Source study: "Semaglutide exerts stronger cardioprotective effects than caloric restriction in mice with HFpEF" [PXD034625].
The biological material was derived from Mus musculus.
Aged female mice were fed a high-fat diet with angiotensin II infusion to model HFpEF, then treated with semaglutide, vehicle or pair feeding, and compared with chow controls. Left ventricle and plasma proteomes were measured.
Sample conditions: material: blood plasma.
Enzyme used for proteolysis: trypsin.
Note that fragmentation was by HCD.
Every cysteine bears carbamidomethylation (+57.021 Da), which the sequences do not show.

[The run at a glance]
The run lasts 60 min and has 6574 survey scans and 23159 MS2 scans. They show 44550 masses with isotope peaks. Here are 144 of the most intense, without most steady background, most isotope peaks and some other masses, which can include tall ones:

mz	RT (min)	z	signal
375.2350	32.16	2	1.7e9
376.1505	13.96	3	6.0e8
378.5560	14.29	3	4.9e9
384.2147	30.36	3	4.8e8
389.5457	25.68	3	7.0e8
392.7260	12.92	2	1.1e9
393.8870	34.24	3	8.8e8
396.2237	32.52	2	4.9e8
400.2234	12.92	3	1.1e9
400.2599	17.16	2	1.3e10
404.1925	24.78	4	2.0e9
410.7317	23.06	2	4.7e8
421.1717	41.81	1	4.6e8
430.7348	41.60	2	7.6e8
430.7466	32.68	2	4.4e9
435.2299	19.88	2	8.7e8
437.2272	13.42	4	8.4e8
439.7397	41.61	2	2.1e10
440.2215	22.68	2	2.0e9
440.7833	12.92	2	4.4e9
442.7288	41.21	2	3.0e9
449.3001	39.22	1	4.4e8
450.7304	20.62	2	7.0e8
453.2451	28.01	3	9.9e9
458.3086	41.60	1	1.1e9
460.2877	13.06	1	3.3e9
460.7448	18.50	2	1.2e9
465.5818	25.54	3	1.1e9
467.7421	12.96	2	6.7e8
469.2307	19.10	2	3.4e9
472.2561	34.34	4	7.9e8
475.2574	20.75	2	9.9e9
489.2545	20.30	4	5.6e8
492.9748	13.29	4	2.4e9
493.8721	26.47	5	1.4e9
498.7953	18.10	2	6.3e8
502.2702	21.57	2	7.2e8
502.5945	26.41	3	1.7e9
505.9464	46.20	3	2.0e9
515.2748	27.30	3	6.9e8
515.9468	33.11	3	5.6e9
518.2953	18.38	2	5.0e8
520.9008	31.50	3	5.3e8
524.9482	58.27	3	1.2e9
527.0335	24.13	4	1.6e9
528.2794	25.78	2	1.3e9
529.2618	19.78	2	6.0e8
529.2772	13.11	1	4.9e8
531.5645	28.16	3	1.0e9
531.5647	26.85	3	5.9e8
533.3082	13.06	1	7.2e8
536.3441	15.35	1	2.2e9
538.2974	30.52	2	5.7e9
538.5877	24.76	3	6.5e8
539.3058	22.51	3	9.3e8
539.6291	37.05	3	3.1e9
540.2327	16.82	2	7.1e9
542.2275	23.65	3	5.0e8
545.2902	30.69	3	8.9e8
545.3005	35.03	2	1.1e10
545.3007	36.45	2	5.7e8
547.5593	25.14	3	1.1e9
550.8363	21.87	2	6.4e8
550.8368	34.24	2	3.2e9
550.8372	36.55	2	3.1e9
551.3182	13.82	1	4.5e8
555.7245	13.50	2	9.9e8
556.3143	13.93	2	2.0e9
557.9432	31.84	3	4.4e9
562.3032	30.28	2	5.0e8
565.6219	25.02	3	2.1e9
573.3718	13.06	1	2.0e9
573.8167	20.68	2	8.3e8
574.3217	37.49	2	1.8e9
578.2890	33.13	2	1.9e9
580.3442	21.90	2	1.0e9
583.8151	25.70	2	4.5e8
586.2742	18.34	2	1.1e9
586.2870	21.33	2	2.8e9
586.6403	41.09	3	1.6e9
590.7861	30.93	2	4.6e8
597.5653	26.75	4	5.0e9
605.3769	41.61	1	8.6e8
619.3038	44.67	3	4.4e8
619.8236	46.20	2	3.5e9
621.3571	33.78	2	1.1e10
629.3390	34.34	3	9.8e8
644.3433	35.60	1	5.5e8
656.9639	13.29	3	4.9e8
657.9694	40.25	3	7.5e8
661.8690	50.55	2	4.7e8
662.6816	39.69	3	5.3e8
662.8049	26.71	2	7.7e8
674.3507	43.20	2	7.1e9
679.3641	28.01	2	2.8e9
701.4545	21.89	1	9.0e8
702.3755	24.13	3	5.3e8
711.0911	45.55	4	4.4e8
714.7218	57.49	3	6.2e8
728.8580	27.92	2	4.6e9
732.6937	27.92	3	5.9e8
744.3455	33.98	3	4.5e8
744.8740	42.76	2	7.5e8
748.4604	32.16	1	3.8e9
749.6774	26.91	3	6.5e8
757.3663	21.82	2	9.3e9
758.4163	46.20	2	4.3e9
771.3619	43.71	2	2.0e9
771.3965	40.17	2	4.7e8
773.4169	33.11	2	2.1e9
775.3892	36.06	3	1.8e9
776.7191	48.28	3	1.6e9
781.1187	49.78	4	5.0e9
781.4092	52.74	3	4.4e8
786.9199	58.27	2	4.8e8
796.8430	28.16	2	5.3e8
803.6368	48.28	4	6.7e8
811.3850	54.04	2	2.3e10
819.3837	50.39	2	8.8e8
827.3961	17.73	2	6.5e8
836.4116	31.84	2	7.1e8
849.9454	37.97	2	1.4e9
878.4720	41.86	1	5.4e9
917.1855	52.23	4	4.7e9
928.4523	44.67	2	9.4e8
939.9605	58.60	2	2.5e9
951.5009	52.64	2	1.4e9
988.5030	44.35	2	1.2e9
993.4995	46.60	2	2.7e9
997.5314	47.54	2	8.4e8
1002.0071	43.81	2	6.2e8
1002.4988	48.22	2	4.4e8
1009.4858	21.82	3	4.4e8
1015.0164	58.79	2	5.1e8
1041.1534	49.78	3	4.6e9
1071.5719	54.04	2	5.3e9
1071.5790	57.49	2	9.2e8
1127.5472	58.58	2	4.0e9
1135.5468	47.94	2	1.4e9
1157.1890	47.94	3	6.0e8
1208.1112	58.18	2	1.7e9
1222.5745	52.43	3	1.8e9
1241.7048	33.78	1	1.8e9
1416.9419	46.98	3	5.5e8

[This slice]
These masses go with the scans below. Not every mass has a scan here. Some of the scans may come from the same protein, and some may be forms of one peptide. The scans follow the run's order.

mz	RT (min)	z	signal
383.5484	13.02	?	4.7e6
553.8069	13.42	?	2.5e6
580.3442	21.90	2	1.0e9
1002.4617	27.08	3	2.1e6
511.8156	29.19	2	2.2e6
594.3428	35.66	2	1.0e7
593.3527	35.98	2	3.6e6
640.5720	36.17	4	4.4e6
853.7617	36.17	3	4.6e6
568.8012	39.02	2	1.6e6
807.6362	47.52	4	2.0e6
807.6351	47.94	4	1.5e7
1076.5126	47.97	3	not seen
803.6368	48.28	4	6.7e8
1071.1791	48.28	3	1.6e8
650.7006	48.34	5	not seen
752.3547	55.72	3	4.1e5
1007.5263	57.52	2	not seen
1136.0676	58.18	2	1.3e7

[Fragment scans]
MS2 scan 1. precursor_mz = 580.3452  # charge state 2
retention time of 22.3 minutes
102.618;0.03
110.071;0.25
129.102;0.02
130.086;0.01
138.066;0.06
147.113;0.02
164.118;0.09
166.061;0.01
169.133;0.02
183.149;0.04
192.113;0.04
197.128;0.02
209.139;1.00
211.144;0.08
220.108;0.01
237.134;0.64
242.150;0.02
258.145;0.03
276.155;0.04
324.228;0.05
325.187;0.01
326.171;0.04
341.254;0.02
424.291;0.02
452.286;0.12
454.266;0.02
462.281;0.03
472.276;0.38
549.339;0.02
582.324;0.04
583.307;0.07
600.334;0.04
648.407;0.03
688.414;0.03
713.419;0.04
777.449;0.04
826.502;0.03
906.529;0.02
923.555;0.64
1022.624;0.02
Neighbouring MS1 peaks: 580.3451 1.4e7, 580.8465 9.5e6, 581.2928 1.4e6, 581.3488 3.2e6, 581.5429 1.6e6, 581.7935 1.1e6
Fragment assignments: imm H = 110.071, y1-H2O = 129.102, y1-NH3 = 130.086, y1 = 147.113, internal VP-CO = 169.133, internal PL-CO = 183.149, internal VP = 197.128, a2 = 209.139, internal PL = 211.144, b2 = 237.134, internal IQ = 242.150, y2-H2O = 258.145, y2 = 276.155, internal PLI = 324.228, internal QPV = 325.187, internal PVE = 326.171, internal PLIQ = 452.286, y4-H2O = 454.266, y8^2 = 462.281, y4 = 472.276, internal PLIQP = 549.339, y5-H2O = 582.324, y5-NH3 = 583.307, y5 = 600.334, internal PLIQPV = 648.407, b6 = 688.414, y6 = 713.419, y7 = 826.502, y8-NH3 = 906.529, y8 = 923.555, y9 = 1022.624
Rank 1: HVPLIQPVEK
Confidence: confident, 99%
Source protein: Fetuin-B (Fetub, Q9QXC1)

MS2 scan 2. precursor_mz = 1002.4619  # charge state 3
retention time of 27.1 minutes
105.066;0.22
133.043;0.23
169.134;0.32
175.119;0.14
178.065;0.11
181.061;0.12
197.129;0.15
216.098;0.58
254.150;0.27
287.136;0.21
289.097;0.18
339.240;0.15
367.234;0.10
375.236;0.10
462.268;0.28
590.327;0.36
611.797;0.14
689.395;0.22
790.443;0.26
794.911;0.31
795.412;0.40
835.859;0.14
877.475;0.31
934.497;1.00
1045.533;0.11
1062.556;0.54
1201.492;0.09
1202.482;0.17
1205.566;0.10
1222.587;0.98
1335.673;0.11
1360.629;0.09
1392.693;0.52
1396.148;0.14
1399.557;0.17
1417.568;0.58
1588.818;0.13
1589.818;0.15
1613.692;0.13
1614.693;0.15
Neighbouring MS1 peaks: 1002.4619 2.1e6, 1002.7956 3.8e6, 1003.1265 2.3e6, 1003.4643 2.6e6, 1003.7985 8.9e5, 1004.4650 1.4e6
Fragment assignments: imm C(cam) = 133.043, internal PV-CO = 169.134, y1 = 175.119, internal PV = 197.129, b2 = 216.098, internal PVG = 254.150, b3 = 287.136, internal CQ = 289.097, internal PVGI = 367.234, y3 = 375.236, y4 = 462.268, y5 = 590.327, y11^2 = 611.797, y6 = 689.395, y7 = 790.443, y15^2 = 794.911, y15^2 13C = 795.412, b16^2 = 835.859, y8 = 877.475, y9 = 934.497, y10-NH3 = 1045.533, y10 = 1062.556, b11 = 1201.492, y11-NH3 = 1205.566, y11 = 1222.587, y12 = 1335.673, y13 = 1392.693, b13-H2O = 1399.557, b13 = 1417.568, y15 = 1588.818, y15 13C = 1589.818, b15 = 1613.692, b15 13C = 1614.693
Rank 1: SQASCSLQHSDSEPVGICQGSTVQSSLR
Confidence: confident, 99%
Source protein: Fetuin-B (Fetub, Q9QXC1)

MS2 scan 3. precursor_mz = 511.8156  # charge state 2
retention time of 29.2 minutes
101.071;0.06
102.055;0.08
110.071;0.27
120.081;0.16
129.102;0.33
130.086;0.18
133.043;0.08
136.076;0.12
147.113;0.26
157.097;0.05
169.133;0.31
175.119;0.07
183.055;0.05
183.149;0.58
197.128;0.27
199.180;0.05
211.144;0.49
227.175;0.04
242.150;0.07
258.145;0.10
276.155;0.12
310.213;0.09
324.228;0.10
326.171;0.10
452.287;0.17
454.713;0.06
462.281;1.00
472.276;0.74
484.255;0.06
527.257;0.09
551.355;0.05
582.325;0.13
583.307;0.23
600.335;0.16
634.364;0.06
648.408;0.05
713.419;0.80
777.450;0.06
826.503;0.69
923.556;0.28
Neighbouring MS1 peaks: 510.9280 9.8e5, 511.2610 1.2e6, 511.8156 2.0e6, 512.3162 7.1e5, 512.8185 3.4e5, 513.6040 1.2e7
Compared with scan 1, the neutral mass is about 137.06 Da lighter. The peaks in common include scan 1's y1, y2, y4, y5, y6, y7, y8 and y8^2. Shifted by that mass: scan 1's b6 to 551.355 (b5 here).
Fragment assignments: imm Q = 101.071, imm E = 102.055, y1-H2O = 129.102, y1-NH3 = 130.086, y1 = 147.113, a2 = 169.133, internal PL-CO = 183.149, b2 = 197.128, internal LI-CO = 199.180, internal PL = 211.144, internal LI = 227.175, internal IQ = 242.150, y2-H2O = 258.145, y2 = 276.155, b3 = 310.213, internal PLI = 324.228, internal PVE = 326.171, internal PLIQ = 452.287, y8^2 = 462.281, y4 = 472.276, b5 = 551.355, y5-H2O = 582.325, y5-NH3 = 583.307, y5 = 600.335, b6 = 648.408, y6 = 713.419, y7 = 826.503, y8 = 923.556
Rank 1: VPLIQPVEK
Confidence: confident, 99%
Source protein: Fetuin-B (Fetub, Q9QXC1)

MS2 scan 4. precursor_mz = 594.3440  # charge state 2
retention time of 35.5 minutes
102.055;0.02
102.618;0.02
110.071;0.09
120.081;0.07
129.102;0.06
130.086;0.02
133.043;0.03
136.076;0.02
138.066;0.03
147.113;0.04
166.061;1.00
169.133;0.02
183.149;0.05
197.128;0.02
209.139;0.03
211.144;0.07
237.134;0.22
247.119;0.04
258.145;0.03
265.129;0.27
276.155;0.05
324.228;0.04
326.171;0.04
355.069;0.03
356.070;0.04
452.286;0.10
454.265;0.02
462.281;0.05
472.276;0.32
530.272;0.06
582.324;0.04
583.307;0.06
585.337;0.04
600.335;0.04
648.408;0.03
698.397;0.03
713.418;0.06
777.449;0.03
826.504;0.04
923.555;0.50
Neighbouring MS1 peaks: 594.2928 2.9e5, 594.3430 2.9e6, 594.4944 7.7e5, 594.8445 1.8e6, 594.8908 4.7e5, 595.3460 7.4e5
Against scan 1, the neutral mass is about 28.00 Da heavier. Shared peaks include that scan's y1, y2, y4, y5, y6, y7, y8 and y8^2. Moved by the same mass: scan 1's b2 to 265.129.
Fragment assignments: imm E = 102.055, imm H = 110.071, y1-H2O = 129.102, y1-NH3 = 130.086, a1 = 138.066, y1 = 147.113, b1 = 166.061, internal VP-CO = 169.133, internal PL-CO = 183.149, internal VP = 197.128, internal PL = 211.144, a2 = 237.134, b2-H2O = 247.119, y2-H2O = 258.145, b2 = 265.129, y2 = 276.155, internal PLI = 324.228, internal PVE = 326.171, internal PLIQ = 452.286, y4-H2O = 454.265, y8^2 = 462.281, y4 = 472.276, y5-H2O = 582.324, y5-NH3 = 583.307, parent-H2O^2 = 585.337, y5 = 600.335, internal PLIQPV = 648.408, b6-H2O = 698.397, y6 = 713.418, y7 = 826.504, y8 = 923.555
Rank 1: (fo)-HVPLIQPVEK
Confidence: fairly confident, 90%
Source protein: Fetuin-B (Fetub, Q9QXC1)

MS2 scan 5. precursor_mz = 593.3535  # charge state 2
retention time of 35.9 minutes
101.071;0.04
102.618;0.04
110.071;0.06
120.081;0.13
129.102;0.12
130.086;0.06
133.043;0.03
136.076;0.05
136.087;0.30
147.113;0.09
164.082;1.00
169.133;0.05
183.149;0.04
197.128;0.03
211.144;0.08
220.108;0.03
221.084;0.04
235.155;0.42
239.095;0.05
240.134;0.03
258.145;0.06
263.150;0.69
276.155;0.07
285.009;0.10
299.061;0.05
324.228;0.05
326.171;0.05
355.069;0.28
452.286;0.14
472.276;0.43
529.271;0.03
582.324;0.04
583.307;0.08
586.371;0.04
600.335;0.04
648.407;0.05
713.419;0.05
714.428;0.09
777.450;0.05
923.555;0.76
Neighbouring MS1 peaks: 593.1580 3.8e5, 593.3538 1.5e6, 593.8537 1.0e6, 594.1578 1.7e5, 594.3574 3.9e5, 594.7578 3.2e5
Relative to scan 1, this peptide measures about 26.02 Da heavier. Recurring here: scan 1's y1, y2, y4, y5, y6 and y8. Shifted by that mass: scan 1's b2 to 263.150, b6 to 714.428.
Fragment assignments: imm Q = 101.071, imm H = 110.071, y1-H2O = 129.102, y1-NH3 = 130.086, a1 = 136.087, y1 = 147.113, b1 = 164.082, internal VP-CO = 169.133, internal PL-CO = 183.149, internal VP = 197.128, internal PL = 211.144, a2 = 235.155, y2-H2O = 258.145, b2 = 263.150, y2 = 276.155, internal PLI = 324.228, internal PVE = 326.171, internal PLIQ = 452.286, y4 = 472.276, y5-H2O = 582.324, y5-NH3 = 583.307, b5 = 586.371, y5 = 600.335, internal PLIQPV = 648.407, y6 = 713.419, b6 = 714.428, y8 = 923.555
Rank 1: (+26)-HVPLIQPVEK
Confidence: fairly confident, 90%
Source protein: Fetuin-B (Fetub, Q9QXC1)

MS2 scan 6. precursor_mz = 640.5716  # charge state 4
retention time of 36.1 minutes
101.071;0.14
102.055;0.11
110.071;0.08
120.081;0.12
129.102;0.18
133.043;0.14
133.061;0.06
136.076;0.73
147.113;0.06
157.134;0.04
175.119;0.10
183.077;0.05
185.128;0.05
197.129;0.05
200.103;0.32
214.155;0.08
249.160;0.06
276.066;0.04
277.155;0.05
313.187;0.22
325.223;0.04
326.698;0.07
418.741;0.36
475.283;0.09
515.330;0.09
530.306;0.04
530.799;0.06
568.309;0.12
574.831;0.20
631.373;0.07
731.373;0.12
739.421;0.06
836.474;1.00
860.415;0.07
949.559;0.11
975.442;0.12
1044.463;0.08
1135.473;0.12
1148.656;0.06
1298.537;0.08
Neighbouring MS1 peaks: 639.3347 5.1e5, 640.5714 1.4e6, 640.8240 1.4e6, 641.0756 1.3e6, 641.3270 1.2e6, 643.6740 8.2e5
Fragment assignments: imm Q = 101.071, imm E = 102.055, imm H = 110.071, imm C(cam) = 133.043, imm Y = 136.076, internal LA-CO = 157.134, y1 = 175.119, internal LA = 185.128, internal PV = 197.129, internal AQ = 200.103, internal YL-CO = 249.160, internal DC = 276.066, internal YL = 277.155, internal LAQ = 313.187, b3 = 325.223, y6^2 = 326.698, y8^2 = 418.741, y9^2 = 475.283, y5 = 515.330, y10-H2O^2 = 530.306, y10-NH3^2 = 530.799, b5 = 568.309, y11^2 = 574.831, y12^2 = 631.373, b6 = 731.373, y7 = 739.421, y8 = 836.474, b7 = 860.415, y9 = 949.559, b8 = 975.442, b9 = 1135.473, y11 = 1148.656, b10 = 1298.537
Rank 1: KPVDQYEDCYLAQIPSHAVVAR
Confidence: leaning, 75%

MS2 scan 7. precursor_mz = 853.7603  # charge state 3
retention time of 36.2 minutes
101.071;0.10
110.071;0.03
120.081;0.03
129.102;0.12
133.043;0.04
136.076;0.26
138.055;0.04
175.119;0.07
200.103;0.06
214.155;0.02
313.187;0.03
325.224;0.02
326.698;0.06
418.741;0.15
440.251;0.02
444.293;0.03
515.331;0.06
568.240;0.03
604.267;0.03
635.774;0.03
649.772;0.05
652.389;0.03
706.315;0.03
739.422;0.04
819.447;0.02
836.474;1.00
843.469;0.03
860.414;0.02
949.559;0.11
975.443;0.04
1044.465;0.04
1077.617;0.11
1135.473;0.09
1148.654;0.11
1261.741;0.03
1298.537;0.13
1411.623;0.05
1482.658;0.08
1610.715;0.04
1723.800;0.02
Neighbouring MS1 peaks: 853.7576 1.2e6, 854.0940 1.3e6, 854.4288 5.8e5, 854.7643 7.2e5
Fragment assignments: imm Q = 101.071, imm H = 110.071, imm C(cam) = 133.043, imm Y = 136.076, y1 = 175.119, internal AQ = 200.103, internal LAQ = 313.187, b3 = 325.224, y6^2 = 326.698, y8^2 = 418.741, b4 = 440.251, y4 = 444.293, y5 = 515.331, b9^2 = 568.240, b10^2 = 649.772, y6 = 652.389, b11^2 = 706.315, y7 = 739.422, y8-NH3 = 819.447, y8 = 836.474, b7 = 860.414, y9 = 949.559, b8 = 975.443, y10 = 1077.617, b9 = 1135.473, y11 = 1148.654, y12 = 1261.741, b10 = 1298.537, b11 = 1411.623, b12 = 1482.658, b13 = 1610.715, b14 = 1723.800
Rank 1: KPVDQYEDCYLAQIPSHAVVAR
Confidence: leaning, 75%

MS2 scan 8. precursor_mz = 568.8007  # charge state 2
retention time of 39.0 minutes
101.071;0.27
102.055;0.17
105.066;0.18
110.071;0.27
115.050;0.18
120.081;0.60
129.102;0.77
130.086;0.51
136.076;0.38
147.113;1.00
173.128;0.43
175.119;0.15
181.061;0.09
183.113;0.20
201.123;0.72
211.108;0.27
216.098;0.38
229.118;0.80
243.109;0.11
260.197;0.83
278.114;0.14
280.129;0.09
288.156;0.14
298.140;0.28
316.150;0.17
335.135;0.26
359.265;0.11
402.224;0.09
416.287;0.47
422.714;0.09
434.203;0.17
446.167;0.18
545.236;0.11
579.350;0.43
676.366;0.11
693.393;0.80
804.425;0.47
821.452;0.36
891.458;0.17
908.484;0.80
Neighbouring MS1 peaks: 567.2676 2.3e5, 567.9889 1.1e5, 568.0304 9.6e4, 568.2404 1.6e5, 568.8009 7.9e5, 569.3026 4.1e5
Fragment assignments: imm Q = 101.071, y1-H2O = 129.102, y1-NH3 = 130.086, imm Y = 136.076, y1 = 147.113, a2 = 201.123, b2-H2O = 211.108, internal SQ = 216.098, b2 = 229.118, internal QN = 243.109, y2 = 260.197, internal NY = 278.114, a3 = 288.156, b3-H2O = 298.140, b3 = 316.150, internal NYG = 335.135, y3 = 359.265, y4 = 416.287, internal NYGV = 434.203, y5 = 579.350, y6-NH3 = 676.366, y6 = 693.393, y7-NH3 = 804.425, y7 = 821.452, y8-NH3 = 891.458, y8 = 908.484
Rank 1: (fo)-SLSQNYGVLK
Confidence: leaning, 80%
Alternative assignments: S(fo)LSQNYGVLK, doubtful, 10%
Same sequence; the site is what is uncertain.
Source protein: Peroxiredoxin-2 (Prdx2, Q61171)

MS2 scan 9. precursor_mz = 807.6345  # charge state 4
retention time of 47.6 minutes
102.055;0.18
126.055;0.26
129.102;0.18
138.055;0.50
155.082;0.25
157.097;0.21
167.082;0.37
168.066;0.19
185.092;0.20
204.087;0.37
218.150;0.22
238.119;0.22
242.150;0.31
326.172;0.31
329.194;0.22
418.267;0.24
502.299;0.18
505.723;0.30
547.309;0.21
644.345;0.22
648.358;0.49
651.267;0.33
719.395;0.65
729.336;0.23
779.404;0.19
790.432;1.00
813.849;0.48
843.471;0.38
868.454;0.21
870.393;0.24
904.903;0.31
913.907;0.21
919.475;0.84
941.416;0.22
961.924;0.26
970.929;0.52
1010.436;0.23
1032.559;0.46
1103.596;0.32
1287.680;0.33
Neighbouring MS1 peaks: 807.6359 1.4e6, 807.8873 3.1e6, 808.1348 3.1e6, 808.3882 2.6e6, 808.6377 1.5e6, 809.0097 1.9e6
Fragment assignments: imm E = 102.055, y1-H2O = 129.102, internal SP-CO = 157.097, internal SP-H2O = 167.082, internal SP = 185.092, y2 = 218.150, internal PID = 326.172, y4 = 418.267, y5 = 547.309, y13^2 = 644.345, y6 = 648.358, b11^2 = 651.267, y7 = 719.395, b6 = 729.336, y8 = 790.432, b14^2 = 813.849, b15^2 = 870.393, b16-H2O^2 = 904.903, b16^2 = 913.907, y9 = 919.475, b8 = 941.416, b17-H2O^2 = 961.924, b17^2 = 970.929, y10 = 1032.559, y11 = 1103.596, y13 = 1287.680
Rank 1: KTHTTCPDCP(ox)SPIDLSNPSALEAATESLAK
Confidence: tentative, 55%
Alternative assignments: KTHTTCP(ox)DCPSPIDLSNPSALEAATESLAK, doubtful, 10%; KTHTTCPDCPSP(ox)IDLSNPSALEAATESLAK, doubtful, 5%
Same sequence; the site is what is uncertain.
Source protein: Fetuin-B (Fetub, Q9QXC1), if the peptide is right

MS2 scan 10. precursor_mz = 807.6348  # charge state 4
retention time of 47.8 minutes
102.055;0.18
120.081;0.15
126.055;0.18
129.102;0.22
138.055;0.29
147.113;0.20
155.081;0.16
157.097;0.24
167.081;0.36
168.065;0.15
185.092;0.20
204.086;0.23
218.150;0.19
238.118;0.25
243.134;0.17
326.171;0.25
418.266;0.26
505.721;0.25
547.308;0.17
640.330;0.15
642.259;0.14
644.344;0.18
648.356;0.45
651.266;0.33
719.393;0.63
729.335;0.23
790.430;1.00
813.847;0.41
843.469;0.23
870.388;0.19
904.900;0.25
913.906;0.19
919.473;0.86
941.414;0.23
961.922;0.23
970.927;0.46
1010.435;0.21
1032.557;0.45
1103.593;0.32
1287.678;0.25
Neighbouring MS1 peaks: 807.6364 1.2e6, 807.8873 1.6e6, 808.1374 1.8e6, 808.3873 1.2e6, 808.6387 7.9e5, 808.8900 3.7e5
Fragment assignments: imm E = 102.055, y1-H2O = 129.102, y1 = 147.113, internal SP-CO = 157.097, internal SP-H2O = 167.081, internal SP = 185.092, y2 = 218.150, internal LE = 243.134, internal PID = 326.171, y4 = 418.266, y5 = 547.308, internal PIDLSN = 640.330, b11-H2O^2 = 642.259, y13^2 = 644.344, y6 = 648.356, b11^2 = 651.266, y7 = 719.393, b6 = 729.335, y8 = 790.430, b14^2 = 813.847, b15^2 = 870.388, b16-H2O^2 = 904.900, b16^2 = 913.906, y9 = 919.473, b8 = 941.414, b17-H2O^2 = 961.922, b17^2 = 970.927, y10 = 1032.557, y11 = 1103.593, y13 = 1287.678
Rank 1: KTHTTCPDCP(ox)SPIDLSNPSALEAATESLAK
Confidence: tentative, 55%
Alternative assignments: KTHTTCP(ox)DCPSPIDLSNPSALEAATESLAK, doubtful, 10%; KTHTTCPDCPSP(ox)IDLSNPSALEAATESLAK, doubtful, 5%
Same sequence; the site is what is uncertain.
Source protein: Fetuin-B (Fetub, Q9QXC1), if the peptide is right

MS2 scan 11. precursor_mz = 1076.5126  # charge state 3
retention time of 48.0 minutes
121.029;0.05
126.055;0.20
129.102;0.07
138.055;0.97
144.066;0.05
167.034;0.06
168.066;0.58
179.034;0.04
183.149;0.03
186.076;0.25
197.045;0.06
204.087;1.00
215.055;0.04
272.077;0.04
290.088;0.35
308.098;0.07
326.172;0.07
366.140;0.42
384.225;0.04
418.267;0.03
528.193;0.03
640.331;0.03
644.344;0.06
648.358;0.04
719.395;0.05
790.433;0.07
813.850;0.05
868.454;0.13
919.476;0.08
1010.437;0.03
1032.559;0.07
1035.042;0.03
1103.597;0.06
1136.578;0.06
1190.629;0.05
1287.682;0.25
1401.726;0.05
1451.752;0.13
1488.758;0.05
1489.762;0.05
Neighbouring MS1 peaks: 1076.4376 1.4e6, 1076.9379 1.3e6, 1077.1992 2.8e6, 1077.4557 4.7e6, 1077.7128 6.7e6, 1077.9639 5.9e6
Fragment assignments: y1-H2O = 129.102, y4 = 418.267, y13^2 = 644.344, y6 = 648.358, y7 = 719.395, y8 = 790.433, b14^2 = 813.850, y9 = 919.476, y10 = 1032.559, y11 = 1103.597, y12 = 1190.629, y13 = 1287.682, y14 = 1401.726, y15 = 1488.758, y15 13C = 1489.762
Rank 1: KTHTTCPDCPSP(ox)IDLSNPSALEAATESLAK
Confidence: doubtful, 10%
Alternative assignments: KTHTTCPDCP(ox)SPIDLSNPSALEAATESLAK, doubtful, 10%; KTHTTCP(ox)DCPSPIDLSNPSALEAATESLAK, doubtful, 10%; KTH(ox)TTCPDCPSPIDLSNPSALEAATESLAK, doubtful, 10%
Same sequence; the site is what is uncertain.
Source protein: Fetuin-B (Fetub, Q9QXC1), if the peptide is right

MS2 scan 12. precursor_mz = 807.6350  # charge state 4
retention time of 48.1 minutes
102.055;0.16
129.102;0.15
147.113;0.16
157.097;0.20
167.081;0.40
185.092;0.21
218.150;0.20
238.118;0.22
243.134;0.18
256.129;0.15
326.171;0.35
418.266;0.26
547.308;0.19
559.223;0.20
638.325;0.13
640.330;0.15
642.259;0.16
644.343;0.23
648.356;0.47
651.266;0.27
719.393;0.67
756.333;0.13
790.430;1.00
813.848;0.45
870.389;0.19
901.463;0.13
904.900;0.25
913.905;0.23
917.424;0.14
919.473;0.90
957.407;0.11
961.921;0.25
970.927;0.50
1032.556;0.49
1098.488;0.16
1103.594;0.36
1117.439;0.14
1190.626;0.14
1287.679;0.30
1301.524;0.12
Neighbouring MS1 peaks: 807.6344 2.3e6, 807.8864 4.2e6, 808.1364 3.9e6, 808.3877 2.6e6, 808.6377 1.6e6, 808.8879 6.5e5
Fragment assignments: imm E = 102.055, y1-H2O = 129.102, y1 = 147.113, internal PS-CO = 157.097, internal PS-H2O = 167.081, internal PS = 185.092, y2 = 218.150, internal PSA-H2O = 238.118, internal LE = 243.134, internal PSA = 256.129, internal PID = 326.171, y4 = 418.266, y5 = 547.308, b9^2 = 559.223, internal PIDLSN = 640.330, b11-H2O^2 = 642.259, y13^2 = 644.343, y6 = 648.356, b11^2 = 651.266, y7 = 719.393, b13^2 = 756.333, y8 = 790.430, b14^2 = 813.848, b15^2 = 870.389, y9-H2O = 901.463, b16-H2O^2 = 904.900, b16^2 = 913.905, y9 = 919.473, b8 = 957.407, b17-H2O^2 = 961.921, b17^2 = 970.927, y10 = 1032.556, b20^2 = 1098.488, y11 = 1103.594, b9 = 1117.439, y12 = 1190.626, y13 = 1287.679, b11 = 1301.524
Rank 1: KTHTTCP(ox)DCPSPIDLSNPSALEAATESLAK
Confidence: doubtful, 35%
Alternative assignments: KTH(ox)TTCPDCPSPIDLSNPSALEAATESLAK, doubtful, 35%
Same sequence; the site is what is uncertain.
Source protein: Fetuin-B (Fetub, Q9QXC1), if the peptide is right

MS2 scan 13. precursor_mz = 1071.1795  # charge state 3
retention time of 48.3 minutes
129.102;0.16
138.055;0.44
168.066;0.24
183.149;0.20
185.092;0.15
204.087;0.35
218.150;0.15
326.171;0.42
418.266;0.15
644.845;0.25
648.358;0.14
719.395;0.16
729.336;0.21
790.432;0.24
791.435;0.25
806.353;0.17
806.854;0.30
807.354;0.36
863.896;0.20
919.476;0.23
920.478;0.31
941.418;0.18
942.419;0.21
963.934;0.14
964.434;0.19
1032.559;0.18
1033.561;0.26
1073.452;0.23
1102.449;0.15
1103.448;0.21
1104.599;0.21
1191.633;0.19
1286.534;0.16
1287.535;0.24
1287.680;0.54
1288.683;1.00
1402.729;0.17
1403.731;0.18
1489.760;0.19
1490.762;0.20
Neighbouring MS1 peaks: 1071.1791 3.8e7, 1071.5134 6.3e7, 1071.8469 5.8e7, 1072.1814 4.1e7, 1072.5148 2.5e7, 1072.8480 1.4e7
Fragment assignments: y1-H2O = 129.102, y2 = 218.150, internal PID = 326.171, y4 = 418.266, y6 = 648.358, y7 = 719.395, b6 = 729.336, y8 = 790.432, y8 13C = 791.435, y9 = 919.476, b8 = 941.418, b8 13C = 942.419, y10 = 1032.559, y13 = 1287.680
Rank 1: KTHTTCPDCPSPIDLSNPSALEAATESLAK
Confidence: fairly confident, 90%
Source protein: Fetuin-B (Fetub, Q9QXC1)

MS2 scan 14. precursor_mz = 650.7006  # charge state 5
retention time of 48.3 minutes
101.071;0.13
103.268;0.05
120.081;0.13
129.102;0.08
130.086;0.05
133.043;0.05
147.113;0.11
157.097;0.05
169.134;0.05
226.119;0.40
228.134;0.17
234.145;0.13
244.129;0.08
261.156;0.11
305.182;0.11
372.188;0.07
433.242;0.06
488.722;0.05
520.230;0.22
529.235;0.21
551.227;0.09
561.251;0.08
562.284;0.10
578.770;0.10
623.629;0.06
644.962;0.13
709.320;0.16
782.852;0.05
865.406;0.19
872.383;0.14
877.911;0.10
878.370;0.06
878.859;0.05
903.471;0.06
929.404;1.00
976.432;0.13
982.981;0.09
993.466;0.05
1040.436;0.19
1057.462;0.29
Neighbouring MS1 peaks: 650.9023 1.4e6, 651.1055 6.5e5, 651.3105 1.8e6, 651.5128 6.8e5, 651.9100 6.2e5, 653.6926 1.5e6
Fragment assignments: y1-H2O = 129.102, y1-NH3 = 130.086, imm C(cam) = 133.043, y1 = 147.113, b4-NH3^2 = 226.119, b9^2 = 551.227, y17^2 = 877.911, y19^2 = 982.981
Rank 1: KTHTTCPDCPSPIDLSNPSALEAATESLAK with a calcium ion in place of two protons (+37.947 Da) (unlocalised)
Confidence: tentative, 40%
Source protein: Fetuin-B (Fetub, Q9QXC1), if the peptide is right

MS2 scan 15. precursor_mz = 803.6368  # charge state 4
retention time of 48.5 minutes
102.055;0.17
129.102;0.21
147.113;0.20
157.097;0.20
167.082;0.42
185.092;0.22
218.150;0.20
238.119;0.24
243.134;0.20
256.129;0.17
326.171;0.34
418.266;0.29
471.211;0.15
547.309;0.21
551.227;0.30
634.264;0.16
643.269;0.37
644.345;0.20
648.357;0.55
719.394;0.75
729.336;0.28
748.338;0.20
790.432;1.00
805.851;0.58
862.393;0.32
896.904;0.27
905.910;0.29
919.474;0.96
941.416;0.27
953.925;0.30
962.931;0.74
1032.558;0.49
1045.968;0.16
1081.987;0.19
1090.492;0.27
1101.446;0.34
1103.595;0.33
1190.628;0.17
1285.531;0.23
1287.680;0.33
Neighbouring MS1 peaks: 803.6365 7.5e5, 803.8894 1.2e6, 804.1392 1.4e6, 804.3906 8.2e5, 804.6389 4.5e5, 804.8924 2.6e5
The same neutral mass as scan 13, in a different charge state and at about the same time. Shared peaks include scan 13's y2, y4, y6, y7, y8, y9, y10 and y13.
Fragment assignments: imm E = 102.055, y1-H2O = 129.102, y1 = 147.113, internal PS-CO = 157.097, internal PS-H2O = 167.082, internal PS = 185.092, y2 = 218.150, internal PSA-H2O = 238.119, internal LE = 243.134, internal PSA = 256.129, internal PID = 326.171, y4 = 418.266, b8^2 = 471.211, y5 = 547.309, b9^2 = 551.227, b11-H2O^2 = 634.264, b11^2 = 643.269, y13^2 = 644.345, y6 = 648.357, y7 = 719.394, b6 = 729.336, b13^2 = 748.338, y8 = 790.432, b14^2 = 805.851, b15^2 = 862.393, b16-H2O^2 = 896.904, b16^2 = 905.910, y9 = 919.474, b8 = 941.416, b17-H2O^2 = 953.925, b17^2 = 962.931, y10 = 1032.558, b19-H2O^2 = 1045.968, b20-NH3^2 = 1081.987, b20^2 = 1090.492, b9 = 1101.446, y11 = 1103.595, y12 = 1190.628, b11 = 1285.531, y13 = 1287.680
Rank 1: KTHTTCPDCPSPIDLSNPSALEAATESLAK
Confidence: confident, 99%
Source protein: Fetuin-B (Fetub, Q9QXC1)

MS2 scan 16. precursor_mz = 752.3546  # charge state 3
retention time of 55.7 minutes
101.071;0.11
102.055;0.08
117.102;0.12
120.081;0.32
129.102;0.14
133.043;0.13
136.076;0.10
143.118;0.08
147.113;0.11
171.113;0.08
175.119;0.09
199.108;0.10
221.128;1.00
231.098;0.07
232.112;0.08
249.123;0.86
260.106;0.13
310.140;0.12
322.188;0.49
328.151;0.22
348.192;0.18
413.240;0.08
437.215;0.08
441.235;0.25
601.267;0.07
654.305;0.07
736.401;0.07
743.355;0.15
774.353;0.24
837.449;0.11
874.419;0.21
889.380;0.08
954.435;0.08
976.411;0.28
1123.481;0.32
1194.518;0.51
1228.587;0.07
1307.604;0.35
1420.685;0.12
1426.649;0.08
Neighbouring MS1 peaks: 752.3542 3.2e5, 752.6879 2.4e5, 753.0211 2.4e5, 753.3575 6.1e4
Fragment assignments: imm E = 102.055, imm F = 120.081, imm C(cam) = 133.043, internal PT-CO = 171.113, y1 = 175.119, internal PT = 199.108, a2 = 221.128, internal TE = 231.098, internal VC-CO = 232.112, b2 = 249.123, internal VC = 260.106, internal PTE-H2O = 310.140, y2 = 322.188, internal PTE = 328.151, b3 = 348.192, y3 = 437.215, internal PTEI = 441.235, y11^2 = 654.305, y6 = 774.353, y15^2 = 874.419, y7 = 889.380, y16^2 = 954.435, y8 = 976.411, y9 = 1123.481, y10 = 1194.518, y11 = 1307.604, y12 = 1420.685
Rank 1: TFVCPTEIIAFSDHAEDFR
Confidence: confident, 99%
Source protein: Peroxiredoxin-2 (Prdx2, Q61171)

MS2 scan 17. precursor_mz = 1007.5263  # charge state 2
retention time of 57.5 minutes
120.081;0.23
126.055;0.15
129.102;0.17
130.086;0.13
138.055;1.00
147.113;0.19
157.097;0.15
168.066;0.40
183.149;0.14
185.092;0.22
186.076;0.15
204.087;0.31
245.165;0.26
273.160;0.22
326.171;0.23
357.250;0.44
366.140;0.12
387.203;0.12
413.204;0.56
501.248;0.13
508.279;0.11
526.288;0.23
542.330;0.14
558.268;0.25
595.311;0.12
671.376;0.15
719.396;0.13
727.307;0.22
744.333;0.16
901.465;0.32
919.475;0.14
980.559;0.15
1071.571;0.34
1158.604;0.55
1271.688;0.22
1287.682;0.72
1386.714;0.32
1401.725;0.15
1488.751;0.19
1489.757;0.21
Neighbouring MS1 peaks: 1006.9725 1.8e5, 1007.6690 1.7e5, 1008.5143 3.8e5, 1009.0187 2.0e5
Relative to scan 13, this peptide measures about 1197.48 Da lighter. Shared peaks include scan 13's y7, y9 and y13.
Fragment assignments: y1-H2O = 129.102, y1-NH3 = 130.086, y1 = 147.113, a2 = 157.097, b2 = 185.092, internal PID = 326.171, b4 = 413.204, b5-H2O = 508.279, b5 = 526.288, b6-H2O = 595.311, y7 = 719.396, y9-H2O = 901.465, y9 = 919.475, y13 = 1287.682, y14 = 1401.725, y15 = 1488.751, y15 13C = 1489.757
Rank 1: SPIDLSNPSALEAATESLAK
Confidence: fairly confident, 90%
Source protein: Fetuin-B (Fetub, Q9QXC1)

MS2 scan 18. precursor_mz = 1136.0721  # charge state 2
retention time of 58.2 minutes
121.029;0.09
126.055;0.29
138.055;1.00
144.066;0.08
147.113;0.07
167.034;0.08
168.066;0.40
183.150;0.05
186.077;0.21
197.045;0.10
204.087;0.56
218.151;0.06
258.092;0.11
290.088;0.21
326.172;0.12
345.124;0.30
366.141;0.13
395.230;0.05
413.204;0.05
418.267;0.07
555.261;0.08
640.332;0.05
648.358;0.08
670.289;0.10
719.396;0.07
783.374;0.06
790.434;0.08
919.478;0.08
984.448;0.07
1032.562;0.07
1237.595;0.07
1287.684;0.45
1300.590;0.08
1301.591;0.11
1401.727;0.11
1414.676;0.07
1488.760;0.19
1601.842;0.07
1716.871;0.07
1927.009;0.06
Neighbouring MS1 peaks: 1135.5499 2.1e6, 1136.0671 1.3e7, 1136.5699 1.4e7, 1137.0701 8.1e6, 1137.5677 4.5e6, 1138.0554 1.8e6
Compared with scan 17, the neutral mass is about 257.09 Da heavier. Shared peaks include scan 17's y1, y7, y9, y13, y14 and y15. Shifted by that mass: scan 17's b4 to 670.289 (b6 here), b5 to 783.374 (b7 here).
Fragment assignments: y1 = 147.113, y2 = 218.151, b2 = 258.092, internal PID = 326.172, b3 = 345.124, internal PSPI = 395.230, internal SPID = 413.204, y4 = 418.267, b5 = 555.261, internal PIDLSN = 640.332, y6 = 648.358, b6 = 670.289, y7 = 719.396, b7 = 783.374, y8 = 790.434, y9 = 919.478, b9 = 984.448, y10 = 1032.562, y13 = 1287.684, y14 = 1401.727, y15 = 1488.760, y16 = 1601.842, y17 = 1716.871, y19 = 1927.009
Rank 1: CPSPIDLSNPSALEAATESLAK
Confidence: fairly confident, 90%
Source protein: Fetuin-B (Fetub, Q9QXC1)

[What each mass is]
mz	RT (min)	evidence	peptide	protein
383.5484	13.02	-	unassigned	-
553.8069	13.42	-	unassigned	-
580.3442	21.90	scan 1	HVPLIQPVEK	Fetub
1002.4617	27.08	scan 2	SQASCSLQHSDSEPVGICQGSTVQSSLR	Fetub
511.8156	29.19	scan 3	VPLIQPVEK	Fetub
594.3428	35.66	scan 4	(fo)-HVPLIQPVEK	Fetub
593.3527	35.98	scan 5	(+26)-HVPLIQPVEK	Fetub
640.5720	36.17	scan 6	KPVDQYEDCYLAQIPSHAVVAR (uncertain)	-
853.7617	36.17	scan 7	KPVDQYEDCYLAQIPSHAVVAR (uncertain)	-
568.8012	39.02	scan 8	(fo)-SLSQNYGVLK (site uncertain)	Prdx2
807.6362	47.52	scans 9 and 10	KTHTTCPDCP(ox)SPIDLSNPSALEAATESLAK (uncertain)	Fetub, if the peptide is right
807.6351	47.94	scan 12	KTHTTCP(ox)DCPSPIDLSNPSALEAATESLAK (only a guess)	Fetub, if the peptide is right
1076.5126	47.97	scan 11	KTHTTCPDCPSP(ox)IDLSNPSALEAATESLAK (only a guess)	Fetub, if the peptide is right
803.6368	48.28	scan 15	KTHTTCPDCPSPIDLSNPSALEAATESLAK	Fetub
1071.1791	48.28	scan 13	KTHTTCPDCPSPIDLSNPSALEAATESLAK	Fetub
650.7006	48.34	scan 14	KTHTTCPDCPSPIDLSNPSALEAATESLAK plus a calcium ion in place of two protons (+37.947 Da), site not determined (only a guess)	Fetub, if the peptide is right
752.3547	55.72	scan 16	TFVCPTEIIAFSDHAEDFR	Prdx2
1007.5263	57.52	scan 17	SPIDLSNPSALEAATESLAK	Fetub
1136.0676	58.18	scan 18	CPSPIDLSNPSALEAATESLAK	Fetub

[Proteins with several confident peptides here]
- Scans 1, 2, 3, 4, 5, 13, 15, 17 and 18: 6 peptides of Fetuin-B (Fetub, Q9QXC1). These scans cover residues 149-178 and 220-257 of its 388 residues. Scans 9, 10, 11, 12 and 14 may belong here too.
- Scans 8 and 16: 2 peptides of Peroxiredoxin-2 (Prdx2, Q61171). These scans cover residues 48-66 and 110-119 of its 198 residues.